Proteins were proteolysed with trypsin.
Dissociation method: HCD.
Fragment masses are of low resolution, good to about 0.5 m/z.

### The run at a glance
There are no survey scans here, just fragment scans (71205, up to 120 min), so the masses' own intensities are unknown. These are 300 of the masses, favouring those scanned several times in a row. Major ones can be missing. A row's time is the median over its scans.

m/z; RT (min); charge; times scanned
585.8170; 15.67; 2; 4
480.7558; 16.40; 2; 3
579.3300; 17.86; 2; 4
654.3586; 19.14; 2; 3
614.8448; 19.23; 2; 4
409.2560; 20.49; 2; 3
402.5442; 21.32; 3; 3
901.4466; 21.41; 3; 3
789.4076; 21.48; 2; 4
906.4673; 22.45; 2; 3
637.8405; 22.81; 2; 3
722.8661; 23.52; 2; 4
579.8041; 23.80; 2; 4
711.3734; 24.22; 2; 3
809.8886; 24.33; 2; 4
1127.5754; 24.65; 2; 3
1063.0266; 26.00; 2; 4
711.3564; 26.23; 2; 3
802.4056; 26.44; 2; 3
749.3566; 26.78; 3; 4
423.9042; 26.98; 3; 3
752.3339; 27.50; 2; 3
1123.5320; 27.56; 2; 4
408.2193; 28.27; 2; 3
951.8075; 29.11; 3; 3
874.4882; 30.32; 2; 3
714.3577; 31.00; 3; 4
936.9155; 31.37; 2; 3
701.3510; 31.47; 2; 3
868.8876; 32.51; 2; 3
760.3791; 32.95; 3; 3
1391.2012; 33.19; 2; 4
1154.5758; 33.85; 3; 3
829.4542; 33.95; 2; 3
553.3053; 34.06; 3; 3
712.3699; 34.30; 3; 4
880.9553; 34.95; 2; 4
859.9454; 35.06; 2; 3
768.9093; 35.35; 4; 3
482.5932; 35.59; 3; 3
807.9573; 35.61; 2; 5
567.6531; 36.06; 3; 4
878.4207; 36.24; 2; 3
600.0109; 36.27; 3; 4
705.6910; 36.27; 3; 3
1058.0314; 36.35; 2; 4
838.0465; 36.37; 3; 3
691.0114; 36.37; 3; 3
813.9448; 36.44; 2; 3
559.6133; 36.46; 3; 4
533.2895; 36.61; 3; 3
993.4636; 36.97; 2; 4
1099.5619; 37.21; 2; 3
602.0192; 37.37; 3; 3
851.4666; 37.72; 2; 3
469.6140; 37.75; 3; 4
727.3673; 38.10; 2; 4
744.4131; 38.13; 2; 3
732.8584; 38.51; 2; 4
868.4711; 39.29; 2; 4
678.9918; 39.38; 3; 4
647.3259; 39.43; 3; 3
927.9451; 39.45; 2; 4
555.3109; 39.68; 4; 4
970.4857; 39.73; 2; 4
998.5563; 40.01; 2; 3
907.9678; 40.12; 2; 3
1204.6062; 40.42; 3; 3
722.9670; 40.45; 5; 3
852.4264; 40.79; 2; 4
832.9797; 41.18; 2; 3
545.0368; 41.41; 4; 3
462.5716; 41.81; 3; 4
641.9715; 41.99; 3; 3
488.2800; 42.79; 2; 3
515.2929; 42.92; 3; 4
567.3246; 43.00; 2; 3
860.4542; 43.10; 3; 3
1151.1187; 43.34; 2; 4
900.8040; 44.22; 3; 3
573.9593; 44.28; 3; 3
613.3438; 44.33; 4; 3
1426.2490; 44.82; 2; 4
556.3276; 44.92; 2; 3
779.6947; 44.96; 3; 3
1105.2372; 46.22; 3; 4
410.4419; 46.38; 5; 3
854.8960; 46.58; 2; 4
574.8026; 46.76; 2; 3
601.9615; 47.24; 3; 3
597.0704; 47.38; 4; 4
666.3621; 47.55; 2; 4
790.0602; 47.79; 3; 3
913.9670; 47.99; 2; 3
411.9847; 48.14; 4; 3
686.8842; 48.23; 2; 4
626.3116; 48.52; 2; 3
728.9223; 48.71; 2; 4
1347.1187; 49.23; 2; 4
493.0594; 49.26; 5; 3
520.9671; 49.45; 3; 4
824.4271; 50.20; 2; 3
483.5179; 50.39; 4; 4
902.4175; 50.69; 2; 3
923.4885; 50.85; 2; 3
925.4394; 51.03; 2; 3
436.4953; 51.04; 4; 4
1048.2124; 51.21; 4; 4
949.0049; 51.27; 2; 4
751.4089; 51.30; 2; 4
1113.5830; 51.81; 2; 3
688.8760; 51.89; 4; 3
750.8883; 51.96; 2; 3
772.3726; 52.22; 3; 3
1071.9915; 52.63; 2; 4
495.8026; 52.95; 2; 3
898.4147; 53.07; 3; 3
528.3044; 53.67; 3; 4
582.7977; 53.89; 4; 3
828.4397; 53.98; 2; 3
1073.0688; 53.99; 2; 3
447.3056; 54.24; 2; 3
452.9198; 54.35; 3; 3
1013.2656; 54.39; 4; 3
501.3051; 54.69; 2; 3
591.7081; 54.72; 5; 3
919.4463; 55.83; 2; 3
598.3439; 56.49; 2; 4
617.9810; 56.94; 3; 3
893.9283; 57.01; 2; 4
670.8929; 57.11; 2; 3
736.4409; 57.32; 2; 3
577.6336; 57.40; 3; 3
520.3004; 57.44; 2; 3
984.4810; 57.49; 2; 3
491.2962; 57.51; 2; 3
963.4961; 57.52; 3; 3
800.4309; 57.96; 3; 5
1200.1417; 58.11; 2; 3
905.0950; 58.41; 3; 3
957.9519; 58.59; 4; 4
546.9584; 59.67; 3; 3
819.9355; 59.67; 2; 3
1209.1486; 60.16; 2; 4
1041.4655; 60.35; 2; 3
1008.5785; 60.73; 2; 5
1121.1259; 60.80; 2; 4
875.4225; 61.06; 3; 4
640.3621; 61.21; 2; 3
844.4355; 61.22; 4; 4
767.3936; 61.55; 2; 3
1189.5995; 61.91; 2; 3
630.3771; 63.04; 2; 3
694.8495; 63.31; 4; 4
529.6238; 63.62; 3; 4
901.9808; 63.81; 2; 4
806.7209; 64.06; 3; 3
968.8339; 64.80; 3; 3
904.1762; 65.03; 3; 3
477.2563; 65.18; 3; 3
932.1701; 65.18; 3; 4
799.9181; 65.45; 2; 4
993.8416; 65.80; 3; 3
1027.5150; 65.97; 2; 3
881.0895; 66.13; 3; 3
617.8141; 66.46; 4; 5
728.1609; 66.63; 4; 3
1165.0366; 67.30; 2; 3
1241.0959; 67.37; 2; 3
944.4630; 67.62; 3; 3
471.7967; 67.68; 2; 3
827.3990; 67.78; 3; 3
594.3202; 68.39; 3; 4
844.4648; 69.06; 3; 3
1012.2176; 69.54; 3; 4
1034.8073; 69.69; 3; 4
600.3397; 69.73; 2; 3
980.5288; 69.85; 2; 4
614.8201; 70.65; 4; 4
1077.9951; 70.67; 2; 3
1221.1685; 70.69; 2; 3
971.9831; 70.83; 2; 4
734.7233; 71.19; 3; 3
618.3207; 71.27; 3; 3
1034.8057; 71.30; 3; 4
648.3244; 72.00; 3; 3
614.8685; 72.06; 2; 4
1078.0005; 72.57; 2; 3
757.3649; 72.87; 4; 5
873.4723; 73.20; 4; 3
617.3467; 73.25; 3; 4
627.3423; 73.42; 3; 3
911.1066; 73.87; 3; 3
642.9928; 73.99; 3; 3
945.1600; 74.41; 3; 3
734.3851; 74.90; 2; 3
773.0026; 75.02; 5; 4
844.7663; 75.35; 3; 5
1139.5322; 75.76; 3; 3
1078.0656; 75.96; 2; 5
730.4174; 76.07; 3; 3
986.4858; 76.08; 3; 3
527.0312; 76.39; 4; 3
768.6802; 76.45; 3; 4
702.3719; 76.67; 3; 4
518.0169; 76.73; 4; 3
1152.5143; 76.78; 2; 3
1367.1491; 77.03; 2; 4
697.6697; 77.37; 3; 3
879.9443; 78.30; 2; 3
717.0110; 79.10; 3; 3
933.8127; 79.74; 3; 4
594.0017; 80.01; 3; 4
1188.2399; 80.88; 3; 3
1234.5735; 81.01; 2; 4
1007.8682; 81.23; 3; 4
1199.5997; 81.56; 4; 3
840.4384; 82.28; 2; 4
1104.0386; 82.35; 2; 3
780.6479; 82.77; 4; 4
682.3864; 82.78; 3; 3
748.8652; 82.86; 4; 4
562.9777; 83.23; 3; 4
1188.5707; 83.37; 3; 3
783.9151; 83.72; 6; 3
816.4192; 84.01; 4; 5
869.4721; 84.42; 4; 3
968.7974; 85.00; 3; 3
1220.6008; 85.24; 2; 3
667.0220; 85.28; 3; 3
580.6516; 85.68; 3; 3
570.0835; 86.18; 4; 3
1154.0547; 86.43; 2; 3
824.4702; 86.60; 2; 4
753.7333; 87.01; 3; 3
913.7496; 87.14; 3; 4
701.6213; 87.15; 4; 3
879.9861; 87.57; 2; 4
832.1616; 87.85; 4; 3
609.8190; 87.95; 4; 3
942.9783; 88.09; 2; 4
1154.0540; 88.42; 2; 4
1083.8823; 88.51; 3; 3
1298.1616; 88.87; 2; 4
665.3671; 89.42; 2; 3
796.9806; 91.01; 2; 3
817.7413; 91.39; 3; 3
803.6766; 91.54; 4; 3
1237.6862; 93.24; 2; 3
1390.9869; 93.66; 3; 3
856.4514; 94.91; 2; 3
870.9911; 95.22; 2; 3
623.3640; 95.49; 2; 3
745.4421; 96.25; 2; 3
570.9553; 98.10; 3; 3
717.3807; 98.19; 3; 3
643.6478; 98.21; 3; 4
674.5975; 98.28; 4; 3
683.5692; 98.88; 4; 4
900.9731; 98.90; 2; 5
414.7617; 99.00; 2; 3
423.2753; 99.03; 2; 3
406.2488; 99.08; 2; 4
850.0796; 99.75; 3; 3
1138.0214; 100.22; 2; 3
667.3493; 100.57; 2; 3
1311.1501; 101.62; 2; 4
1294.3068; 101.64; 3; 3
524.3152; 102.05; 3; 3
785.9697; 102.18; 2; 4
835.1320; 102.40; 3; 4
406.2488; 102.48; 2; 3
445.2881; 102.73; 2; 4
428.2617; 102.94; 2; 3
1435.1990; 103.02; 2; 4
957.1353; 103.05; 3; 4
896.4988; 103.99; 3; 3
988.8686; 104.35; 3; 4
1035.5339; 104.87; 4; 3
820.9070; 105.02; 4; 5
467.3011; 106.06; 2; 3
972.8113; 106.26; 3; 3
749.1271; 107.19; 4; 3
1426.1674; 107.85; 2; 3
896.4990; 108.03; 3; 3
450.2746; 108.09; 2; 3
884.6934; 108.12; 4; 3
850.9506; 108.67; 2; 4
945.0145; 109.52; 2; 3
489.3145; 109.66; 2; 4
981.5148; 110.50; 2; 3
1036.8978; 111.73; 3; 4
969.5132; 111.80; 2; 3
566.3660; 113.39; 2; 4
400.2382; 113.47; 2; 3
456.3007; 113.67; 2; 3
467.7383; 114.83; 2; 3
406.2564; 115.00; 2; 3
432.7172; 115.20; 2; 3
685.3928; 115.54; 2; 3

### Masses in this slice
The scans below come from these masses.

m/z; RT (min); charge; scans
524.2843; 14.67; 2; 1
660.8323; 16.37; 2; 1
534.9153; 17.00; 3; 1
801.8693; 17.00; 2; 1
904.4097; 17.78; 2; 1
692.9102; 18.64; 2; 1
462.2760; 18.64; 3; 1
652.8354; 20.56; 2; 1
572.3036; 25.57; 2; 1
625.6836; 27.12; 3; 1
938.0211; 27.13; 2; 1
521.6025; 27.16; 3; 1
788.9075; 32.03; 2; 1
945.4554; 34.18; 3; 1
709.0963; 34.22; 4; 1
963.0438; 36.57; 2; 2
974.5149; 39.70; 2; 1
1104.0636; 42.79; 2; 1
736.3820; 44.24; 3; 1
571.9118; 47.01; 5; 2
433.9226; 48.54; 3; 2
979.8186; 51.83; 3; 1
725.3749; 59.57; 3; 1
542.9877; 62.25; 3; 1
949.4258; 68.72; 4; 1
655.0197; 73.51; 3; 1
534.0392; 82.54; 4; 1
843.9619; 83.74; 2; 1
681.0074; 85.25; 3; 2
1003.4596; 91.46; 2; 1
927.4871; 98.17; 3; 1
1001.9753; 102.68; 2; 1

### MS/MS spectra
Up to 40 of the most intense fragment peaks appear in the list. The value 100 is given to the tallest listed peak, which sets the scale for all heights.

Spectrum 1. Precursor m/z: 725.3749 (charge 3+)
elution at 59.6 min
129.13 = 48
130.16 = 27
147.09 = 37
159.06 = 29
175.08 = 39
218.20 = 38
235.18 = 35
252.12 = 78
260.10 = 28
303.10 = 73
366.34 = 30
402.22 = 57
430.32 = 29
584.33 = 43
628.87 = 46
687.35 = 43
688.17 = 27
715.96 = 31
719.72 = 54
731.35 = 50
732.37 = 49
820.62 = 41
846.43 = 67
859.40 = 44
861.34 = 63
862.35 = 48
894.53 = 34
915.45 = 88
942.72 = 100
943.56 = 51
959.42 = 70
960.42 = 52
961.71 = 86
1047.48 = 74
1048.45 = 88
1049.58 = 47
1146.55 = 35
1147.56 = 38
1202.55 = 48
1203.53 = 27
Peak annotations: 129.13 [y1-H2O]; 147.09 [y1]; 218.20 [y2]; 252.12 [b2]; 366.34 [b6++ or y6++]; 430.32 [b7++]; 584.33 [b5]; 687.35 [y18+++]; 719.72 [parent-H2O+++]; 731.35 [b6 or y6]; 846.43 [y7]; 859.40 [b7]; 959.42 [y8]; 960.42 [y8 M+1]; 1202.55 [y11]; 1203.53 [y11 M+1]
Match: NHGFQFQLGSVIDIDREAK (99%)

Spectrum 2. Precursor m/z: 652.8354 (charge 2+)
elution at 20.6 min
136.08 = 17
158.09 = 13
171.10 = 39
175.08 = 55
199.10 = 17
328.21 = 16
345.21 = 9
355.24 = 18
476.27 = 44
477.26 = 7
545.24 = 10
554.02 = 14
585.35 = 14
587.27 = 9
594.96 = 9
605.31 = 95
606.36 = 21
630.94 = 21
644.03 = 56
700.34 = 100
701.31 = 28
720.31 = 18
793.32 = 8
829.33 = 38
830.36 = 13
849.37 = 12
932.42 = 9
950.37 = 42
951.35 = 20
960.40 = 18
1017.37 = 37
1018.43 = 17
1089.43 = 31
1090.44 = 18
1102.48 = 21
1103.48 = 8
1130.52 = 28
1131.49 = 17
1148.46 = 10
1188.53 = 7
Peak annotations: 158.09 [y1-NH3]; 171.10 [a2]; 175.08 [y1]; 199.10 [b2]; 328.21 [y3-NH3]; 345.21 [y3]; 355.24 [b3]; 476.27 [y4]; 477.26 [y4 M+1]; 554.02 [y9++]; 585.35 [b5]; 587.27 [y5-H2O]; 605.31 [y5]; 606.36 [y5 M+1]; 644.03 [parent-H2O++]; 700.34 [b6]; 701.31 [b6 M+1]; 720.31 [y6]; 829.33 [b7]; 830.36 [b7 M+1]; 849.37 [y7]; 932.42 [y8-H2O or a8]; 950.37 [y8]; 951.35 [y8 M+1]; 960.40 [b8]; 1017.37 [b9]; 1018.43 [b9 M+1]; 1089.43 [y9-NH3]; 1090.44 [y9-NH3 M+1]; 1102.48 [a10]; 1130.52 [b10]; 1131.49 [b10 M+1]; 1188.53 [y10-NH3]
Match: VVRTEDEMGLR (99%)

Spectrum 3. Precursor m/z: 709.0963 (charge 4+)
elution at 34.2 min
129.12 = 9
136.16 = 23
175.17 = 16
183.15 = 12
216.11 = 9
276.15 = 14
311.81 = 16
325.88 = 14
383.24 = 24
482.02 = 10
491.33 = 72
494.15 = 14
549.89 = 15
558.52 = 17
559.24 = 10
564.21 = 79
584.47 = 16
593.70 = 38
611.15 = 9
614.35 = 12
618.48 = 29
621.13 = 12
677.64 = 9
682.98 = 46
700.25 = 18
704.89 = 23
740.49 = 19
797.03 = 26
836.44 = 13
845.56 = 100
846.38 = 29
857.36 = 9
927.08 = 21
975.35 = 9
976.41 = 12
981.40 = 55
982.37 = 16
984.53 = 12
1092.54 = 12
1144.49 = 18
Peak annotations: 136.16 [immonium Y]; 175.17 [y1]; 276.15 [b5++]; 325.88 [b6++]; 383.24 [b7++]; 491.33 [b9++]; 494.15 [y3 or b4]; 549.89 [y9++]; 564.21 [y14+++]; 614.35 [y10++]; 618.48 [y15+++]; 621.13 [b11++]; 677.64 [b12++]; 682.98 [y11++]; 704.89 [parent-H2O++++]; 740.49 [y12++]; 797.03 [y13++]; 836.44 [y14-H2O++]; 845.56 [y14++]; 927.08 [y15++]; 975.35 [y16-H2O++]; 981.40 [b9]; 982.37 [b9 M+1]; 984.53 [y16++]; 1092.54 [y18++]; 1144.49 [b10]
Match: VRTHGVDTDYPLDHEFITGGEYRR (99%)

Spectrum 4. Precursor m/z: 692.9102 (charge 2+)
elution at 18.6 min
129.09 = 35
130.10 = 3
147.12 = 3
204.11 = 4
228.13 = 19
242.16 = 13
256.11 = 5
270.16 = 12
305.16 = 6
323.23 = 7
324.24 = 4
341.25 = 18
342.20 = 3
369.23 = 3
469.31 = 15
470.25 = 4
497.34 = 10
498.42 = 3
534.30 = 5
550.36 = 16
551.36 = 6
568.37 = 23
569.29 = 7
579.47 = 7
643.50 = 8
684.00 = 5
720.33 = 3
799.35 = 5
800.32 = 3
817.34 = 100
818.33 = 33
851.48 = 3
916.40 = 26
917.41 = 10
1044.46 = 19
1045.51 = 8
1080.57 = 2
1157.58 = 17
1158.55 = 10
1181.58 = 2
Peak annotations: 129.09 [y1-H2O]; 147.12 [y1]; 204.11 [y2]; 228.13 [b2]; 305.16 [y3]; 323.23 [b3-H2O]; 341.25 [b3]; 469.31 [b4]; 470.25 [b4 M+1]; 534.30 [y5]; 550.36 [b5-H2O]; 568.37 [b5]; 569.29 [b5 M+1]; 579.47 [y11++]; 643.50 [y12++]; 684.00 [parent-H2O++]; 720.33 [y7]; 799.35 [y8-H2O]; 817.34 [y8]; 818.33 [y8 M+1]; 851.48 [b8]; 916.40 [y9]; 917.41 [y9 M+1]; 1044.46 [y10]; 1045.51 [y10 M+1]; 1080.57 [b10]; 1157.58 [y11]; 1158.55 [y11 M+1]; 1181.58 [b11]
Match: VKLKVPGETQTGK (99%)

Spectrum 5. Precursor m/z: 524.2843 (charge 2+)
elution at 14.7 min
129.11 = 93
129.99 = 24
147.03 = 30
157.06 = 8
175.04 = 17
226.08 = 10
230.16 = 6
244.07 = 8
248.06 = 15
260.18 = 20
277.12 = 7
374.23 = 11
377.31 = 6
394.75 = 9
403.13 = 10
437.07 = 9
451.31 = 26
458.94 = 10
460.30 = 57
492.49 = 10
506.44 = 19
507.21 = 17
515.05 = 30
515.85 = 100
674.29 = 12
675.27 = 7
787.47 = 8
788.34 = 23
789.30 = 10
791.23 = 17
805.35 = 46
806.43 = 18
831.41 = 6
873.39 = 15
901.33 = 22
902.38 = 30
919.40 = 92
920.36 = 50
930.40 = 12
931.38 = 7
Peak annotations: 129.11 [y1-H2O]; 147.03 [y1]; 226.08 [b2-NH3]; 260.18 [y2]; 374.23 [b3]; 403.13 [y6++]; 451.31 [b7++ or y7-H2O++]; 460.30 [y7++]; 515.05 [parent-H2O++]; 674.29 [y5]; 788.34 [b6]; 789.30 [b6 M+1]; 805.35 [y6]; 806.43 [y6 M+1]; 873.39 [a7]; 901.33 [b7]; 902.38 [y7-NH3]; 919.40 [y7]; 920.36 [y7 M+1]
Match: KNMERELK (99%)

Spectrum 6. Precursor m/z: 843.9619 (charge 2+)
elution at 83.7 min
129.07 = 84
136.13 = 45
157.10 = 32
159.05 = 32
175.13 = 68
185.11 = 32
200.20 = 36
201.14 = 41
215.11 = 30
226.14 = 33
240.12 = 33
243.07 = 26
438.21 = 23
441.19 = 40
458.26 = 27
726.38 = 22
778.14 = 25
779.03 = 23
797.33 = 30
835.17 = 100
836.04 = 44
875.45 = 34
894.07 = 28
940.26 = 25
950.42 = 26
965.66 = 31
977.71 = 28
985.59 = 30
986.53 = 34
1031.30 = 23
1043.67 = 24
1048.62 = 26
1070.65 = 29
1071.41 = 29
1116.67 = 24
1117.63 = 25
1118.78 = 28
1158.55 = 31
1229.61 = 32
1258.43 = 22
Peak annotations: 129.07 [a1]; 157.10 [y1-H2O]; 159.05 [immonium W]; 175.13 [y1]; 458.26 [y3]; 726.38 [b7-NH3]; 835.17 [parent-H2O++]; 985.59 [b9]; 1116.67 [b10]; 1229.61 [b11]
Match: RLATMGLIEMIPWR (90%)

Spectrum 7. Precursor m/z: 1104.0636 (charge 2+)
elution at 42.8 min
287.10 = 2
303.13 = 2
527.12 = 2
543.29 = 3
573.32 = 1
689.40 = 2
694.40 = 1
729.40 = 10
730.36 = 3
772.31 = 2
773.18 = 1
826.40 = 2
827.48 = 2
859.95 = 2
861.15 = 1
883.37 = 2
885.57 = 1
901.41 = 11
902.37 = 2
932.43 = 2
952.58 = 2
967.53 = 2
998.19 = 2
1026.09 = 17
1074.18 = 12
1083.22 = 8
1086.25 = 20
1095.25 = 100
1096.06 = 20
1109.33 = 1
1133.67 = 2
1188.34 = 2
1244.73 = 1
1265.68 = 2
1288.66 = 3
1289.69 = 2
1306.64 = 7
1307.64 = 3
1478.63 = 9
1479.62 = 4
Peak annotations: 287.10 [b2-NH3]; 543.29 [y4]; 729.40 [y6]; 730.36 [y6 M+1]; 883.37 [b8-H2O]; 901.41 [y8 or b8]; 1095.25 [parent-H2O++]; 1478.63 [b13]; 1479.62 [b13 M+1]
Match: FRALSNPDLYEGDGELRVR (90%)

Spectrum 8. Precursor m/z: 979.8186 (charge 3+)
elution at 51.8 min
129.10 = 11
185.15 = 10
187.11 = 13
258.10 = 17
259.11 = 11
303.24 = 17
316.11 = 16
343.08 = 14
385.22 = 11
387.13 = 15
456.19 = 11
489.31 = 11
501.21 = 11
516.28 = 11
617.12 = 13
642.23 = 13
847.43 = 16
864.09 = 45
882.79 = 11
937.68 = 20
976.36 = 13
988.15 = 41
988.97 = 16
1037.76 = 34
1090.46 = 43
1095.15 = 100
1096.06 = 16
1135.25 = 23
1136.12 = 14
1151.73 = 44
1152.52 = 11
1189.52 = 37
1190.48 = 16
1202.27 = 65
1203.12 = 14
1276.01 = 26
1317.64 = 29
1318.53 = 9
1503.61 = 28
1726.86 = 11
Peak annotations: 129.10 [b2]; 258.10 [b3]; 387.13 [b4]; 501.21 [y9++ or y13+++]; 516.28 [b5-H2O]; 617.12 [b6-H2O]; 988.15 [y17++]; 1037.76 [y18++]; 1090.46 [b19++]; 1095.15 [y19++]; 1151.73 [y20++]; 1202.27 [b21-H2O++ or y21++]; 1276.01 [y22++]
Match: AGEEFTIDVTFPEEYHAENLKGKAAK[Carbamyl] (35%) or AGEEFTIDVTFPEEYHAENLK[Carbamyl]GKAAK (30%) or AGEEFTIDVTFPEEYHAENLKGK[Carbamyl]AAK (20%)
Localization is not certain.

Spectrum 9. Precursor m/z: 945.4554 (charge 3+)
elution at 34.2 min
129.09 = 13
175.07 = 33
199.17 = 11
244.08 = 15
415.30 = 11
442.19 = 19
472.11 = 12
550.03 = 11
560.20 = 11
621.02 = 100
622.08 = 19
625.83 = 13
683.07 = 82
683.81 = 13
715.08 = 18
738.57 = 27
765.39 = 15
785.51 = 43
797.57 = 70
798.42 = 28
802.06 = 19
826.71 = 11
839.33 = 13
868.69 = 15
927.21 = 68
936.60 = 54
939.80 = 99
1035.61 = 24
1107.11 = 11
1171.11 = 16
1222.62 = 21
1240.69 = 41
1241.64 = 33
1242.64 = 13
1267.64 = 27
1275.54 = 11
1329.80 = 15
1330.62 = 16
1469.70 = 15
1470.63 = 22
Peak annotations: none made
Match: unidentified

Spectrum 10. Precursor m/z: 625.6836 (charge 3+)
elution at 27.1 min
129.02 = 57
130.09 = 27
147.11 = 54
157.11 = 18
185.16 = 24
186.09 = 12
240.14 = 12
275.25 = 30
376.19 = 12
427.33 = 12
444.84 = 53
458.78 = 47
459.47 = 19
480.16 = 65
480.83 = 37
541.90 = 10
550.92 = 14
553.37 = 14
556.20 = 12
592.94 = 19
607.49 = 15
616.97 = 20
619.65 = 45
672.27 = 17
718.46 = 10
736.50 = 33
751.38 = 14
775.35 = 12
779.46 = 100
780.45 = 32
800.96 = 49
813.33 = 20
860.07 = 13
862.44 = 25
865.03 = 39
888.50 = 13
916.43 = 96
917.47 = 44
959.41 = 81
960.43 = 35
Peak annotations: 129.02 [y1-H2O]; 147.11 [y1]; 275.25 [y2]; 458.78 [b8++]; 480.16 [y8++ or y12+++]; 541.90 [b10-H2O++]; 550.92 [b10++]; 553.37 [b5]; 607.49 [b11++]; 619.65 [parent-H2O+++]; 672.27 [b12++]; 736.50 [b13++]; 775.35 [y6]; 779.46 [b7]; 780.45 [b7 M+1]; 800.96 [b14++]; 862.44 [y7]; 865.03 [b15++]; 916.43 [b8]; 917.47 [b8 M+1]; 959.41 [y8]; 960.43 [y8 M+1]
Match: PLARDLLHPSLEEEKK (99%)

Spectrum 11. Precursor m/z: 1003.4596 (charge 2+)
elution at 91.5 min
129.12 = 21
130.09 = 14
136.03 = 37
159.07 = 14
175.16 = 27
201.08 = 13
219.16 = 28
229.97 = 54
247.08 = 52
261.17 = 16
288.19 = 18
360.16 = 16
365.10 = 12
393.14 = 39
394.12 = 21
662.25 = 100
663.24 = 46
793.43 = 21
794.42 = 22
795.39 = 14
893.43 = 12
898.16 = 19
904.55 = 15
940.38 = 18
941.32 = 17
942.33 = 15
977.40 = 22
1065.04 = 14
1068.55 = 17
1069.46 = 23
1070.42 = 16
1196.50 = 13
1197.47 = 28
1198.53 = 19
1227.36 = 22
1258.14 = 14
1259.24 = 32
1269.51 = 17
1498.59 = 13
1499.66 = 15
Peak annotations: 136.03 [immonium Y]; 175.16 [y1]; 219.16 [a2]; 247.08 [b2]; 288.19 [y2]; 360.16 [b3]; 662.25 [y5]; 663.24 [y5 M+1]; 793.43 [y6]; 940.38 [y7]; 1069.46 [y8]; 1070.42 [y8 M+1]; 1196.50 [b10-NH3]; 1198.53 [y9]; 1269.51 [y10]; 1499.66 [y12]
Match: VFIM[Oxidation]DDAEQ[Deamidated]FMPNYLR (50%) or VFIM[Oxidation]DDAEQFMPN[Deamidated]YLR (30%)
Localization is not certain.

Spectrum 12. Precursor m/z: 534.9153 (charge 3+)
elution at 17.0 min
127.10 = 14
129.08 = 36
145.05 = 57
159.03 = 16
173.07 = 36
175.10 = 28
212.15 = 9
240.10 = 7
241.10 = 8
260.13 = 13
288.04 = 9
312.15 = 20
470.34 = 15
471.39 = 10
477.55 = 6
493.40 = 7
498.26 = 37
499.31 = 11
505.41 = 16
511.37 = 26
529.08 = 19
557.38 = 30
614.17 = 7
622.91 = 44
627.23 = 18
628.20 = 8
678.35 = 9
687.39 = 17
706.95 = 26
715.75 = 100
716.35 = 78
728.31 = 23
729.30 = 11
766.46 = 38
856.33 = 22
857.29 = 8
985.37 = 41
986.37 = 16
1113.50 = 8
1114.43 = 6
Peak annotations: 145.05 [a2]; 159.03 [immonium W]; 173.07 [b2]; 175.10 [y1]; 212.15 [b3-H2O]; 312.15 [y2]; 493.40 [y7++]; 498.26 [y3]; 499.31 [y3 M+1]; 511.37 [y12+++]; 529.08 [parent-H2O+++]; 557.38 [y8++]; 622.91 [y9++]; 627.23 [y4]; 628.20 [y4 M+1]; 678.35 [y10-H2O++]; 687.39 [y10++]; 706.95 [y11-H2O++]; 715.75 [y11++]; 728.31 [y5]; 766.46 [y12++]; 856.33 [y6]; 857.29 [y6 M+1]; 985.37 [y7]; 986.37 [y7 M+1]; 1113.50 [y8]; 1114.43 [y8 M+1]
Match: ATGEMKEQTEWHR (99%)

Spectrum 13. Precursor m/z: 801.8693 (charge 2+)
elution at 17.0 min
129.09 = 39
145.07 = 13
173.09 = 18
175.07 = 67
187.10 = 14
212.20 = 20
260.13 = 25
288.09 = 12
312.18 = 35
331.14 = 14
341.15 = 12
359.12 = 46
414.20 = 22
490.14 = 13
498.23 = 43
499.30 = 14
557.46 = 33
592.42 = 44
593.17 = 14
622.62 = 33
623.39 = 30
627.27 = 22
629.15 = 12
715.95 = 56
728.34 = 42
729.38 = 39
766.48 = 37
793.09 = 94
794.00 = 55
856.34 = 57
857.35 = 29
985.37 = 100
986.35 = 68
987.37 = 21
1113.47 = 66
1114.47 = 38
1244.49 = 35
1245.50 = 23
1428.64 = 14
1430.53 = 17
The same neutral mass as scan 12, at another charge and at about the same time. Recurring here: scan 12's y5, y6, y7, y8, y8++, y9++, y11++ and y12++.
Peak annotations: 145.07 [a2]; 173.09 [b2]; 175.07 [y1]; 212.20 [b3-H2O]; 312.18 [y2]; 331.14 [a4]; 341.15 [b4-H2O]; 359.12 [b4]; 490.14 [b5]; 498.23 [y3]; 499.30 [y3 M+1]; 557.46 [y8++]; 622.62 [y9++]; 627.27 [y4]; 715.95 [y11++]; 728.34 [y5]; 766.48 [y12++]; 793.09 [parent-H2O++]; 856.34 [y6]; 985.37 [y7]; 986.35 [y7 M+1]; 1113.47 [y8]; 1114.47 [y8 M+1]; 1244.49 [y9]; 1245.50 [y9 M+1]; 1428.64 [b12]; 1430.53 [y11]
Match: ATGEMKEQTEWHR (99%)

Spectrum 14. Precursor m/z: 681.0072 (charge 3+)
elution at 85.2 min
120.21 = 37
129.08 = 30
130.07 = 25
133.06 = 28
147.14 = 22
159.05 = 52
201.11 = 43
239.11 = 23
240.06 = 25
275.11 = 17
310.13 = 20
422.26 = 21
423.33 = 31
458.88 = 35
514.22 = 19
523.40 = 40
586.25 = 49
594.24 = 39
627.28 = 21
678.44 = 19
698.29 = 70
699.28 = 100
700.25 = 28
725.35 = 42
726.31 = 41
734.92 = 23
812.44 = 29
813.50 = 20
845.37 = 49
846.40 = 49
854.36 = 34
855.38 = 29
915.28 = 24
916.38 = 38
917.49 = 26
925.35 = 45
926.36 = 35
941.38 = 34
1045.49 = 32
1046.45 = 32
Peak annotations: 129.08 [a1]; 147.14 [y1]; 275.11 [y3]; 422.26 [y4]; 423.33 [b7++]; 458.88 [b8++]; 514.22 [b4]; 523.40 [b9++]; 594.24 [y6]; 627.28 [b5]; 698.29 [b6]; 725.35 [y7]; 845.37 [b7]; 854.36 [y8]; 916.38 [b8]; 917.49 [b8 M+1]; 925.35 [y9]; 1045.49 [b9]
Match: RIDEIAFAEAAEMATFGAK (99%)

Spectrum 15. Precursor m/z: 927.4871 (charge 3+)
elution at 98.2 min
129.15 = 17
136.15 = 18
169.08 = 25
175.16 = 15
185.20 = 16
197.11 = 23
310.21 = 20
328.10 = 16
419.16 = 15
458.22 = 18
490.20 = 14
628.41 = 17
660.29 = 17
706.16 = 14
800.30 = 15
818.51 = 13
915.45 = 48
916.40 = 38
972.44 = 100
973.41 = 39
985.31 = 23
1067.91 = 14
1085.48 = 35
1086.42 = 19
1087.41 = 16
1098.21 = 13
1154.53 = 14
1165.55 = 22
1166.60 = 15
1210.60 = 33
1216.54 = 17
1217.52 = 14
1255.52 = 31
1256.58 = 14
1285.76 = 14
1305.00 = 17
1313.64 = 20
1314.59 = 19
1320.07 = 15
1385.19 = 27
Peak annotations: 175.16 [y1]; 419.16 [y3]; 458.22 [y9++]; 490.20 [y4]; 628.41 [b11++]; 660.29 [y6]; 800.30 [y8-H2O]; 818.51 [y8]; 915.45 [y9]; 972.44 [y10]; 973.41 [y10 M+1]; 1067.91 [y21++]; 1085.48 [y11]; 1086.42 [y11 M+1]; 1154.53 [b10]; 1216.54 [y12]; 1217.52 [y12 M+1]; 1255.52 [b11]; 1256.58 [b11 M+1]
Match: DNFRLPANPETPVIMIGPGTGIAPFR (90%)

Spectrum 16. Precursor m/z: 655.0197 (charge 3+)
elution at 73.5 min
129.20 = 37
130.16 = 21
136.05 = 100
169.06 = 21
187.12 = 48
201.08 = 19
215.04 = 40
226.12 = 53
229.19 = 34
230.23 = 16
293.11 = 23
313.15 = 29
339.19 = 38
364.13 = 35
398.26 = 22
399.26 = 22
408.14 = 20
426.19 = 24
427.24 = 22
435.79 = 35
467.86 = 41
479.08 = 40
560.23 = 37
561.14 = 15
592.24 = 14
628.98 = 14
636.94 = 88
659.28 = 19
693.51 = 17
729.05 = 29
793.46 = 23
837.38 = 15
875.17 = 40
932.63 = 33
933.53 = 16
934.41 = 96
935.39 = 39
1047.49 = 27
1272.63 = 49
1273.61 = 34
Peak annotations: none made
Match: unidentified

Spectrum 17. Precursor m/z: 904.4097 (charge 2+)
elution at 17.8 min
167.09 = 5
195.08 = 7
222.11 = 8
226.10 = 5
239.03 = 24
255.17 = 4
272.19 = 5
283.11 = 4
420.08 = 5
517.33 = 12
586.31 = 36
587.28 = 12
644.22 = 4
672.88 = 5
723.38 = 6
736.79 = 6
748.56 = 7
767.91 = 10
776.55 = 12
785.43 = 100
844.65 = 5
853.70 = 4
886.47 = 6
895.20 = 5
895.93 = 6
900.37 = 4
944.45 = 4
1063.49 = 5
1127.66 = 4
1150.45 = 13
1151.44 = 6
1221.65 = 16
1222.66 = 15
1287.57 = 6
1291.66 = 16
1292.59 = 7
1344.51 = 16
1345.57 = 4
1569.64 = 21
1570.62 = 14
Peak annotations: 222.11 [b2-NH3]; 239.03 [b2]; 255.17 [y2-NH3]; 272.19 [y2]; 644.22 [y10++]; 672.88 [y11++]; 736.79 [y12++]; 776.55 [y13-H2O++]; 785.43 [y13++]; 853.70 [y14++]; 900.37 [y7]; 1063.49 [y8]; 1150.45 [y9]; 1151.44 [y9 M+1]; 1287.57 [y10]; 1344.51 [y11]; 1569.64 [y13]; 1570.62 [y13 M+1]
Match: THPQGHSYNSYTYPR (99%)

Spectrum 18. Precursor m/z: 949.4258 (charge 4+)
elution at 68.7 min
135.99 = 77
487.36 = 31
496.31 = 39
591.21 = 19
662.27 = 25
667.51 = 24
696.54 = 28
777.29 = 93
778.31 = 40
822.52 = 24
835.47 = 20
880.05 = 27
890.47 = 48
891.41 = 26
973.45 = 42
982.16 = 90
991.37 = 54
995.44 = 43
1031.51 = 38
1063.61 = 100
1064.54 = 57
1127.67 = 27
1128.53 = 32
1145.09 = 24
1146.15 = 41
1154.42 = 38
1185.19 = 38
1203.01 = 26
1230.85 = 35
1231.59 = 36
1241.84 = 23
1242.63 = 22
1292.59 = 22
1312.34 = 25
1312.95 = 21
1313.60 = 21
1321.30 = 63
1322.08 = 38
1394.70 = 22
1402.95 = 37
Peak annotations: 135.99 [immonium Y]; 496.31 [b9++]; 591.21 [b5]; 662.27 [b6]; 777.29 [b7]; 778.31 [b7 M+1]; 822.52 [y13++ or y20-H2O+++]; 835.47 [b15++]; 880.05 [y14++]; 890.47 [b8]; 891.41 [b8 M+1]; 982.16 [y16++ or y8]; 991.37 [b9]; 1063.61 [y17++]; 1127.67 [y18++]; 1154.42 [b10]; 1185.19 [y19++]; 1241.84 [y20++]; 1292.59 [y21++ or b22++]; 1321.30 [y22++]; 1402.95 [y23++]
Match: REAYAADITYGTNNEYGFDYLRDNM[Oxidation]AFSPEER (90%)

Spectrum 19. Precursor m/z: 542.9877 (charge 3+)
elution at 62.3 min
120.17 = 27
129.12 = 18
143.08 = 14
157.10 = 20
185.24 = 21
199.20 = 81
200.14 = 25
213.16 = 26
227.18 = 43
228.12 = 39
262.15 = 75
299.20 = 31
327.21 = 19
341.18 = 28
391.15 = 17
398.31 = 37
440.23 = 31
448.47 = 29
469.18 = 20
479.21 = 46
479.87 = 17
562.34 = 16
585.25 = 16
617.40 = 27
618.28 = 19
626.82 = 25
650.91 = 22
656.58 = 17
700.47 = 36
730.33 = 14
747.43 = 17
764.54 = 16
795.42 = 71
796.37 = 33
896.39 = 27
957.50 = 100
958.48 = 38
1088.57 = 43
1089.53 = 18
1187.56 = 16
Peak annotations: 129.12 [a2 or y1-H2O]; 157.10 [b2]; 327.21 [b4]; 440.23 [b5]; 479.21 [y8++]; 585.25 [y10-H2O++]; 650.91 [y11++]; 730.33 [y6-NH3]; 747.43 [y6]; 764.54 [y14++]; 957.50 [y8]; 958.48 [y8 M+1]; 1088.57 [y9]; 1089.53 [y9 M+1]; 1187.56 [y10]
Match: VGGILVMPLEEKLTK (99%)

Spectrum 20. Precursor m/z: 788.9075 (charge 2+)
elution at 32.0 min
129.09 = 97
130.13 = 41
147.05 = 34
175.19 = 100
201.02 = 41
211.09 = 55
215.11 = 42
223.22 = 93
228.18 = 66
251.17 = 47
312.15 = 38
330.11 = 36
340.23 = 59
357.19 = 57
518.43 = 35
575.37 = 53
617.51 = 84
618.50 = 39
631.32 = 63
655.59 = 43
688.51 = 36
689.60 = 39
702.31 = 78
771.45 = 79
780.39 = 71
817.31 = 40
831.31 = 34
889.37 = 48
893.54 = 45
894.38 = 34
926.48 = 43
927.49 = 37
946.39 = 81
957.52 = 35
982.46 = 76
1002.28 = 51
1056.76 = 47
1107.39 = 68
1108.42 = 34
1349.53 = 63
Peak annotations: 175.19 [y1]; 211.09 [b2-NH3]; 228.18 [b2]; 357.19 [b3]; 631.32 [y6]; 688.51 [b6]; 817.31 [b7]; 889.37 [y8]; 946.39 [b8]; 1107.39 [y10]; 1108.42 [y10 M+1]; 1349.53 [y12]
Match: AREIAFEELGSQAR (99%)

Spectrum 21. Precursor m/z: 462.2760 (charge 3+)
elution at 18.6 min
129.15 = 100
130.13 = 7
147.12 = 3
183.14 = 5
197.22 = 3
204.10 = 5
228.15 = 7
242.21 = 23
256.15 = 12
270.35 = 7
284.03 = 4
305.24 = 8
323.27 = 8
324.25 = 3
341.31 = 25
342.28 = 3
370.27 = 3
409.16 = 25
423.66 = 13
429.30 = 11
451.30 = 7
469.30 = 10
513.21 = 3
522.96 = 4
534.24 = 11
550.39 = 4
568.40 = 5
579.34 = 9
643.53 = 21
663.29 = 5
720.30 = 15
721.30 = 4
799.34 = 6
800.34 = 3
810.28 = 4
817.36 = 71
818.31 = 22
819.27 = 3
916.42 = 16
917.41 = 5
Same neutral mass as scan 4, in a different charge state and at about the same time. Shared peaks include scan 4's y2, y3, y5, y7, y8, y9, y11++ and y12++.
Peak annotations: 129.15 [y1-H2O]; 147.12 [y1]; 204.10 [y2]; 228.15 [b2]; 305.24 [y3]; 341.31 [b3]; 409.16 [y8++]; 429.30 [y12+++]; 451.30 [b4-H2O]; 469.30 [b4]; 522.96 [y10++]; 534.24 [y5]; 550.39 [b5-H2O]; 568.40 [b5]; 579.34 [y11++]; 643.53 [y12++]; 663.29 [y6]; 720.30 [y7]; 721.30 [y7 M+1]; 799.34 [y8-H2O]; 817.36 [y8]; 818.31 [y8 M+1]; 916.42 [y9]; 917.41 [y9 M+1]
Match: VKLKVPGETQTGK (99%)

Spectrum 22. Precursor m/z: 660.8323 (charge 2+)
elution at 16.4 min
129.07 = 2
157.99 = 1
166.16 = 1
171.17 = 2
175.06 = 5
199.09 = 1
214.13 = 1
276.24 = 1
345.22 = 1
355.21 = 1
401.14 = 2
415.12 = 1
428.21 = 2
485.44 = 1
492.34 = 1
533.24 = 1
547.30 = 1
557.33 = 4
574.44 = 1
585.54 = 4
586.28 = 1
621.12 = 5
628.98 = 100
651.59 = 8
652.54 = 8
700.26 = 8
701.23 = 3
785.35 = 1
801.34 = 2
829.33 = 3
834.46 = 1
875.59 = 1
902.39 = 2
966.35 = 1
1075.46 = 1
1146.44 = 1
Against scan 2, the neutral mass is about 15.99 Da heavier. Shared peaks include scan 2's b6, b7 and y1. Moved by the same mass: scan 2's b10 to 1146.44, y5 to 621.12.
Peak annotations: 171.17 [a2]; 175.06 [y1]; 557.33 [a5]; 621.12 [y5]; 651.59 [parent-H2O++]; 652.54 [parent-NH3++]; 700.26 [b6]; 701.23 [b6 M+1]; 829.33 [b7]; 1146.44 [b10]
Match: VVRTEDEM[Oxidation]GLR (99%)

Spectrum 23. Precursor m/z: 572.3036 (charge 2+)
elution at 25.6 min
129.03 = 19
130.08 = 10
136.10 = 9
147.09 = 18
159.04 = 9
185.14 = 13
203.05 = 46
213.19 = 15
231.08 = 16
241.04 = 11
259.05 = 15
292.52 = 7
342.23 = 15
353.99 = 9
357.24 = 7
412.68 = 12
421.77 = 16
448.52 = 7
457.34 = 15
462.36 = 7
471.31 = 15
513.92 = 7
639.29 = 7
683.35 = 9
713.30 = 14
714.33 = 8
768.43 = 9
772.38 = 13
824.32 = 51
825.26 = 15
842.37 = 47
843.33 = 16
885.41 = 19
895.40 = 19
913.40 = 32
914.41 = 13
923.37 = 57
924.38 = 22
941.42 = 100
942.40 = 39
Peak annotations: 185.14 [y2-H2O]; 203.05 [y2]; 231.08 [a2]; 241.04 [b2-H2O]; 259.05 [b2]; 421.77 [b7++]; 462.36 [b8-H2O++]; 471.31 [b8++]; 639.29 [b5-H2O]; 714.33 [b6]; 772.38 [y7]; 824.32 [b7-H2O]; 825.26 [b7-H2O M+1]; 842.37 [b7]; 843.33 [b7 M+1]; 885.41 [y8]; 913.40 [a8]; 923.37 [b8-H2O]; 941.42 [b8]; 942.40 [b8 M+1]
Match: EEIERGQVLA (99%)

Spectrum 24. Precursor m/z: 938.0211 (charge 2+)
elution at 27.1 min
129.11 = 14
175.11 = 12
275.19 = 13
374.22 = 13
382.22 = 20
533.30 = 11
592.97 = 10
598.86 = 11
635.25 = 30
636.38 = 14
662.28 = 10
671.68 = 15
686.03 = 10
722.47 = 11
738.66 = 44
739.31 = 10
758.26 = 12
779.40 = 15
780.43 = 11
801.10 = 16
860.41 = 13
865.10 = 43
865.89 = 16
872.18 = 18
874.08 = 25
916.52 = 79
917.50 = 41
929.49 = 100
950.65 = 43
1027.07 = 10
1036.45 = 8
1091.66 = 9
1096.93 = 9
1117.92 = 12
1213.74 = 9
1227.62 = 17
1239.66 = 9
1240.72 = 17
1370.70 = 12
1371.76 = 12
The same neutral mass as scan 10, at another charge and at about the same time. Recurring here: scan 10's b7, b8, b14++, b15++ and y2.
Peak annotations: 129.11 [y1-H2O]; 275.19 [y2]; 533.30 [y4]; 662.28 [y5]; 758.26 [y6-NH3]; 779.40 [b7]; 801.10 [b14++]; 865.10 [b15++]; 916.52 [b8]; 917.50 [b8 M+1]; 929.49 [parent-H2O++]; 1213.74 [b11]
Match: PLARDLLHPSLEEEKK (90%)

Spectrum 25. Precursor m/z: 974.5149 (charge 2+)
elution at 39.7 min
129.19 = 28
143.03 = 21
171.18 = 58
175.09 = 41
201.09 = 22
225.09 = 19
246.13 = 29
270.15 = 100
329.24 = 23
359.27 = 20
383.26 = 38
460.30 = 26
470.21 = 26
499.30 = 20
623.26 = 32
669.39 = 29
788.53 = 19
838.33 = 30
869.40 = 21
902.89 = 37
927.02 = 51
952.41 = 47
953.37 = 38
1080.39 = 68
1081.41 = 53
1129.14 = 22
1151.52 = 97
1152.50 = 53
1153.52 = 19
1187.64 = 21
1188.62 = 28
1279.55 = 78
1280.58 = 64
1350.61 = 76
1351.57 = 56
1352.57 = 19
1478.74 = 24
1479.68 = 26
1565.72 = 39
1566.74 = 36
Peak annotations: 143.03 [a2]; 171.18 [b2]; 175.09 [y1]; 246.13 [y2]; 270.15 [b3]; 359.27 [y3]; 383.26 [b4]; 460.30 [y4]; 470.21 [b5]; 623.26 [y5]; 669.39 [b7]; 838.33 [y7]; 952.41 [y8]; 1080.39 [y9]; 1081.41 [y9 M+1]; 1151.52 [y10]; 1152.50 [y10 M+1]; 1279.55 [y11]; 1280.58 [y11 M+1]; 1350.61 [y12]; 1351.57 [y12 M+1]; 1478.74 [y13]; 1479.68 [y13 M+1]; 1565.72 [y14]; 1566.74 [y14 M+1]
Match: AVVLSQAQAQNSQYTLAR (99%)

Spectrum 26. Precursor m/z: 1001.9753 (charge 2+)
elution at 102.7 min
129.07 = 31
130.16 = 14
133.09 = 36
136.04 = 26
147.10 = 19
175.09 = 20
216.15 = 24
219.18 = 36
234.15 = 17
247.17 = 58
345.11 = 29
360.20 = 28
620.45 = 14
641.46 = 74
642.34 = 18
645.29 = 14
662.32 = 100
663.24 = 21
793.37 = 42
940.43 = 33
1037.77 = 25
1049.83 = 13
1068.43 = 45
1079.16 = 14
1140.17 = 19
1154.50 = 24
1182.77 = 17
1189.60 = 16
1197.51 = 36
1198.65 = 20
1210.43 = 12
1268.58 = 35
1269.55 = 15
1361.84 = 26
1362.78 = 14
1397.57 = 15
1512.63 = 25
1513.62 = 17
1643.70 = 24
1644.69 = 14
Peak annotations: none made
Match: unknown

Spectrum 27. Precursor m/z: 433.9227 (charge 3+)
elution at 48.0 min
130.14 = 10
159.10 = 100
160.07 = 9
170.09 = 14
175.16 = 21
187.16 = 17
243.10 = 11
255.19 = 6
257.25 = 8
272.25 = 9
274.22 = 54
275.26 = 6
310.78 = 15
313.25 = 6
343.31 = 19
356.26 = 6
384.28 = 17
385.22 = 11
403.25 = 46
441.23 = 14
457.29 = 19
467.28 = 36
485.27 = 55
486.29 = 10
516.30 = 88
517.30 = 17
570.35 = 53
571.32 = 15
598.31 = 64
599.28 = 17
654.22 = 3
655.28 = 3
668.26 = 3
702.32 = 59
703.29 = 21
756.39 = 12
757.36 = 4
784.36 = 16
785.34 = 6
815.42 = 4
Peak annotations: 159.10 [immonium W]; 175.16 [y1]; 243.10 [b5++]; 274.22 [y2]; 313.25 [b3]; 356.26 [a4]; 384.28 [b4]; 403.25 [y3]; 467.28 [b5-H2O]; 485.27 [b5]; 486.29 [b5 M+1]; 516.30 [y4]; 517.30 [y4 M+1]; 598.31 [b6]; 599.28 [b6 M+1]; 702.32 [y5]; 703.29 [y5 M+1]; 784.36 [b7]; 785.34 [b7 M+1]; 815.42 [y6]
Match: RGVATLWLEVR (99%)

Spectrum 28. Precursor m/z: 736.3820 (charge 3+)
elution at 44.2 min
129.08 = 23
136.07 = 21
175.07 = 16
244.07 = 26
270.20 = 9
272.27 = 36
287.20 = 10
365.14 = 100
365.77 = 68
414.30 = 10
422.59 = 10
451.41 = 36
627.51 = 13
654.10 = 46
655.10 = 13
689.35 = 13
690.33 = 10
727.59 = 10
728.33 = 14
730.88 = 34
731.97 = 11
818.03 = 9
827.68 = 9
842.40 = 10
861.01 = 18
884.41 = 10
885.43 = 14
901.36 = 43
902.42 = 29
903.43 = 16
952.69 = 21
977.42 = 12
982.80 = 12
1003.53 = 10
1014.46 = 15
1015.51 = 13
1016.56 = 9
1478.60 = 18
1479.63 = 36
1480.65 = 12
Peak annotations: 136.07 [immonium Y]; 175.07 [y1]; 272.27 [y4++]; 365.14 [y6++]; 422.59 [y7++]; 451.41 [b8++ or y8++]; 654.10 [y11++ or b11++]; 689.35 [b6]; 884.41 [y8-NH3 or b8-NH3]; 901.36 [b8 or y8]; 952.69 [y17++]; 1014.46 [b9]; 1478.60 [b13]
Match: FRALSNPDLYEGDGELRVR (99%)

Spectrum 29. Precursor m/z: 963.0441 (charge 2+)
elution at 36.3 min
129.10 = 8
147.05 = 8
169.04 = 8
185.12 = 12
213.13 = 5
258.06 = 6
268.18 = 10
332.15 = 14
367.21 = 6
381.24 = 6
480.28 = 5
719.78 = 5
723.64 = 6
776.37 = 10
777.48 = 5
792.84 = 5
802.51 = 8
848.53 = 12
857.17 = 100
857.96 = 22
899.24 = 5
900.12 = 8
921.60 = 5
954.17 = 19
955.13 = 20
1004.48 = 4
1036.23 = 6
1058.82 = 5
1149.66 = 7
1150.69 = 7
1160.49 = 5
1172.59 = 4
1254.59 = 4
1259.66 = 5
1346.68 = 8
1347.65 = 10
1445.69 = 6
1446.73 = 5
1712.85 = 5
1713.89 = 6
Peak annotations: 129.10 [y1-H2O]; 147.05 [y1]; 185.12 [a2]; 213.13 [b2]; 258.06 [y2-NH3]; 332.15 [y3]; 381.24 [b4]; 480.28 [b5]; 723.64 [y14++]; 776.37 [y8]; 777.48 [y8 M+1]; 857.17 [y17++]; 921.60 [b9]; 954.17 [parent-H2O++]; 1004.48 [y10]; 1149.66 [b11]; 1160.49 [y11]; 1259.66 [y12]; 1346.68 [y13]; 1445.69 [y14]; 1446.73 [y14 M+1]; 1712.85 [y17]; 1713.89 [y17 M+1]
Match: VLPAVVSVRVEGTASQGQK (99%)

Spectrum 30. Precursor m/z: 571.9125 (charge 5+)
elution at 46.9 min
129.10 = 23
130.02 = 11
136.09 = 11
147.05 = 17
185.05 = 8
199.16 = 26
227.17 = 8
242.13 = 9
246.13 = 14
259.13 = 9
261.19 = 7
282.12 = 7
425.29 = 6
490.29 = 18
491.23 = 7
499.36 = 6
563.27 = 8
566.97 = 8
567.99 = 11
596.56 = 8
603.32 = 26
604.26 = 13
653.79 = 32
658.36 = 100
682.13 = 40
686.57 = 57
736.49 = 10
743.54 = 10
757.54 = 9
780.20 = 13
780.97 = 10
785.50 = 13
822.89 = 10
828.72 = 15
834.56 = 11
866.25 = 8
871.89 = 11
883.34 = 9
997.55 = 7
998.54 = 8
Peak annotations: none made
Match: no reliable match

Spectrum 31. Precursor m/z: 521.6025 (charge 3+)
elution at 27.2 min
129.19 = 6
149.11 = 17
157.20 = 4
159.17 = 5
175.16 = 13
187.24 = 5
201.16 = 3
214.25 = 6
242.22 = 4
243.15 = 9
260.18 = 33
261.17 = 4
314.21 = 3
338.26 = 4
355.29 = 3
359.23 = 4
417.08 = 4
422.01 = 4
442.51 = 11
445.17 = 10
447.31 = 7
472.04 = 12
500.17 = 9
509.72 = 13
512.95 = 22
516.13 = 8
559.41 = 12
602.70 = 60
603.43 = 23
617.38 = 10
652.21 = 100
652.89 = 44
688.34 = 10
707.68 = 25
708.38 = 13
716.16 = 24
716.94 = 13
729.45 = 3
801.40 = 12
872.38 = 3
Peak annotations: 243.15 [y2-NH3]; 260.18 [y2]; 445.17 [y4]; 472.04 [b9++]; 516.13 [b10++]; 559.41 [b11++]; 652.21 [y12++ or b13++]; 708.38 [b14++]; 716.16 [y7]
Match: GDSTSLREPSSANLK with an M+1 precursor (85%)

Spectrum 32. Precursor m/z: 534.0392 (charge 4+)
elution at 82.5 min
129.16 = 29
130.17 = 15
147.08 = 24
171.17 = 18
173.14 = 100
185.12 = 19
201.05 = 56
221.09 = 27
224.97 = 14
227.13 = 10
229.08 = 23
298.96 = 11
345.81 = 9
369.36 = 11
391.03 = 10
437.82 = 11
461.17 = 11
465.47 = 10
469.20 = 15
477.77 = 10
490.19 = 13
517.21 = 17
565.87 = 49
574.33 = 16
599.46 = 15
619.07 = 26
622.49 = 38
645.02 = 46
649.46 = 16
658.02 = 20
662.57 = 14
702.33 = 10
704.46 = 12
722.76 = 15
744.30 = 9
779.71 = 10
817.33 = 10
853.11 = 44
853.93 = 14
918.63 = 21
Peak annotations: 129.16 [y1-H2O]; 147.08 [y1]; 173.14 [a2]; 201.05 [b2]; 461.17 [y4]; 565.87 [y10++]; 574.33 [y5]; 622.49 [y11++]; 645.02 [y17+++]; 658.02 [y12++]; 702.33 [y6]; 722.76 [y13++]; 779.71 [y14++]; 817.33 [y7]; 853.11 [y15++]; 918.63 [y16++]
Match: TVPMFNEALAELN[Deamidated]KIASRK (90%)

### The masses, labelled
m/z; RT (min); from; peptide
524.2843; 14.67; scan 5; KNMERELK
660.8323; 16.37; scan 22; VVRTEDEM[Oxidation]GLR
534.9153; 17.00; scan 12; ATGEMKEQTEWHR
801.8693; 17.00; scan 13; ATGEMKEQTEWHR
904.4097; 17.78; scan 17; THPQGHSYNSYTYPR
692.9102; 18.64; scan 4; VKLKVPGETQTGK
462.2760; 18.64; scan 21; VKLKVPGETQTGK
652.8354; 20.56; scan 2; VVRTEDEMGLR
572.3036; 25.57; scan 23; EEIERGQVLA
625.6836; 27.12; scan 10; PLARDLLHPSLEEEKK
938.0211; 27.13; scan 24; PLARDLLHPSLEEEKK
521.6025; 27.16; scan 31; GDSTSLREPSSANLK with an M+1 precursor
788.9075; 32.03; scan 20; AREIAFEELGSQAR
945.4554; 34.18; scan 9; no label
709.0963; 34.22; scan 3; VRTHGVDTDYPLDHEFITGGEYRR
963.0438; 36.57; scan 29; VLPAVVSVRVEGTASQGQK
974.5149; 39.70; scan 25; AVVLSQAQAQNSQYTLAR
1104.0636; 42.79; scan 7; FRALSNPDLYEGDGELRVR
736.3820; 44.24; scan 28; FRALSNPDLYEGDGELRVR
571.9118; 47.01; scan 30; no label
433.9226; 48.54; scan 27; RGVATLWLEVR
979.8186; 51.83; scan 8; AGEEFTIDVTFPEEYHAENLKGKAAK[Carbamyl] (site uncertain)
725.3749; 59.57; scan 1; NHGFQFQLGSVIDIDREAK
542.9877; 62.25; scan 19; VGGILVMPLEEKLTK
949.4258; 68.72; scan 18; REAYAADITYGTNNEYGFDYLRDNM[Oxidation]AFSPEER
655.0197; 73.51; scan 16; no label
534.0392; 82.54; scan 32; TVPMFNEALAELN[Deamidated]KIASRK
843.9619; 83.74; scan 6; RLATMGLIEMIPWR
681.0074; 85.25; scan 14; RIDEIAFAEAAEMATFGAK
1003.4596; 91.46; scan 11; VFIM[Oxidation]DDAEQ[Deamidated]FMPNYLR (site uncertain)
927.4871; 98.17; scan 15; DNFRLPANPETPVIMIGPGTGIAPFR
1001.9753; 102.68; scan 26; no label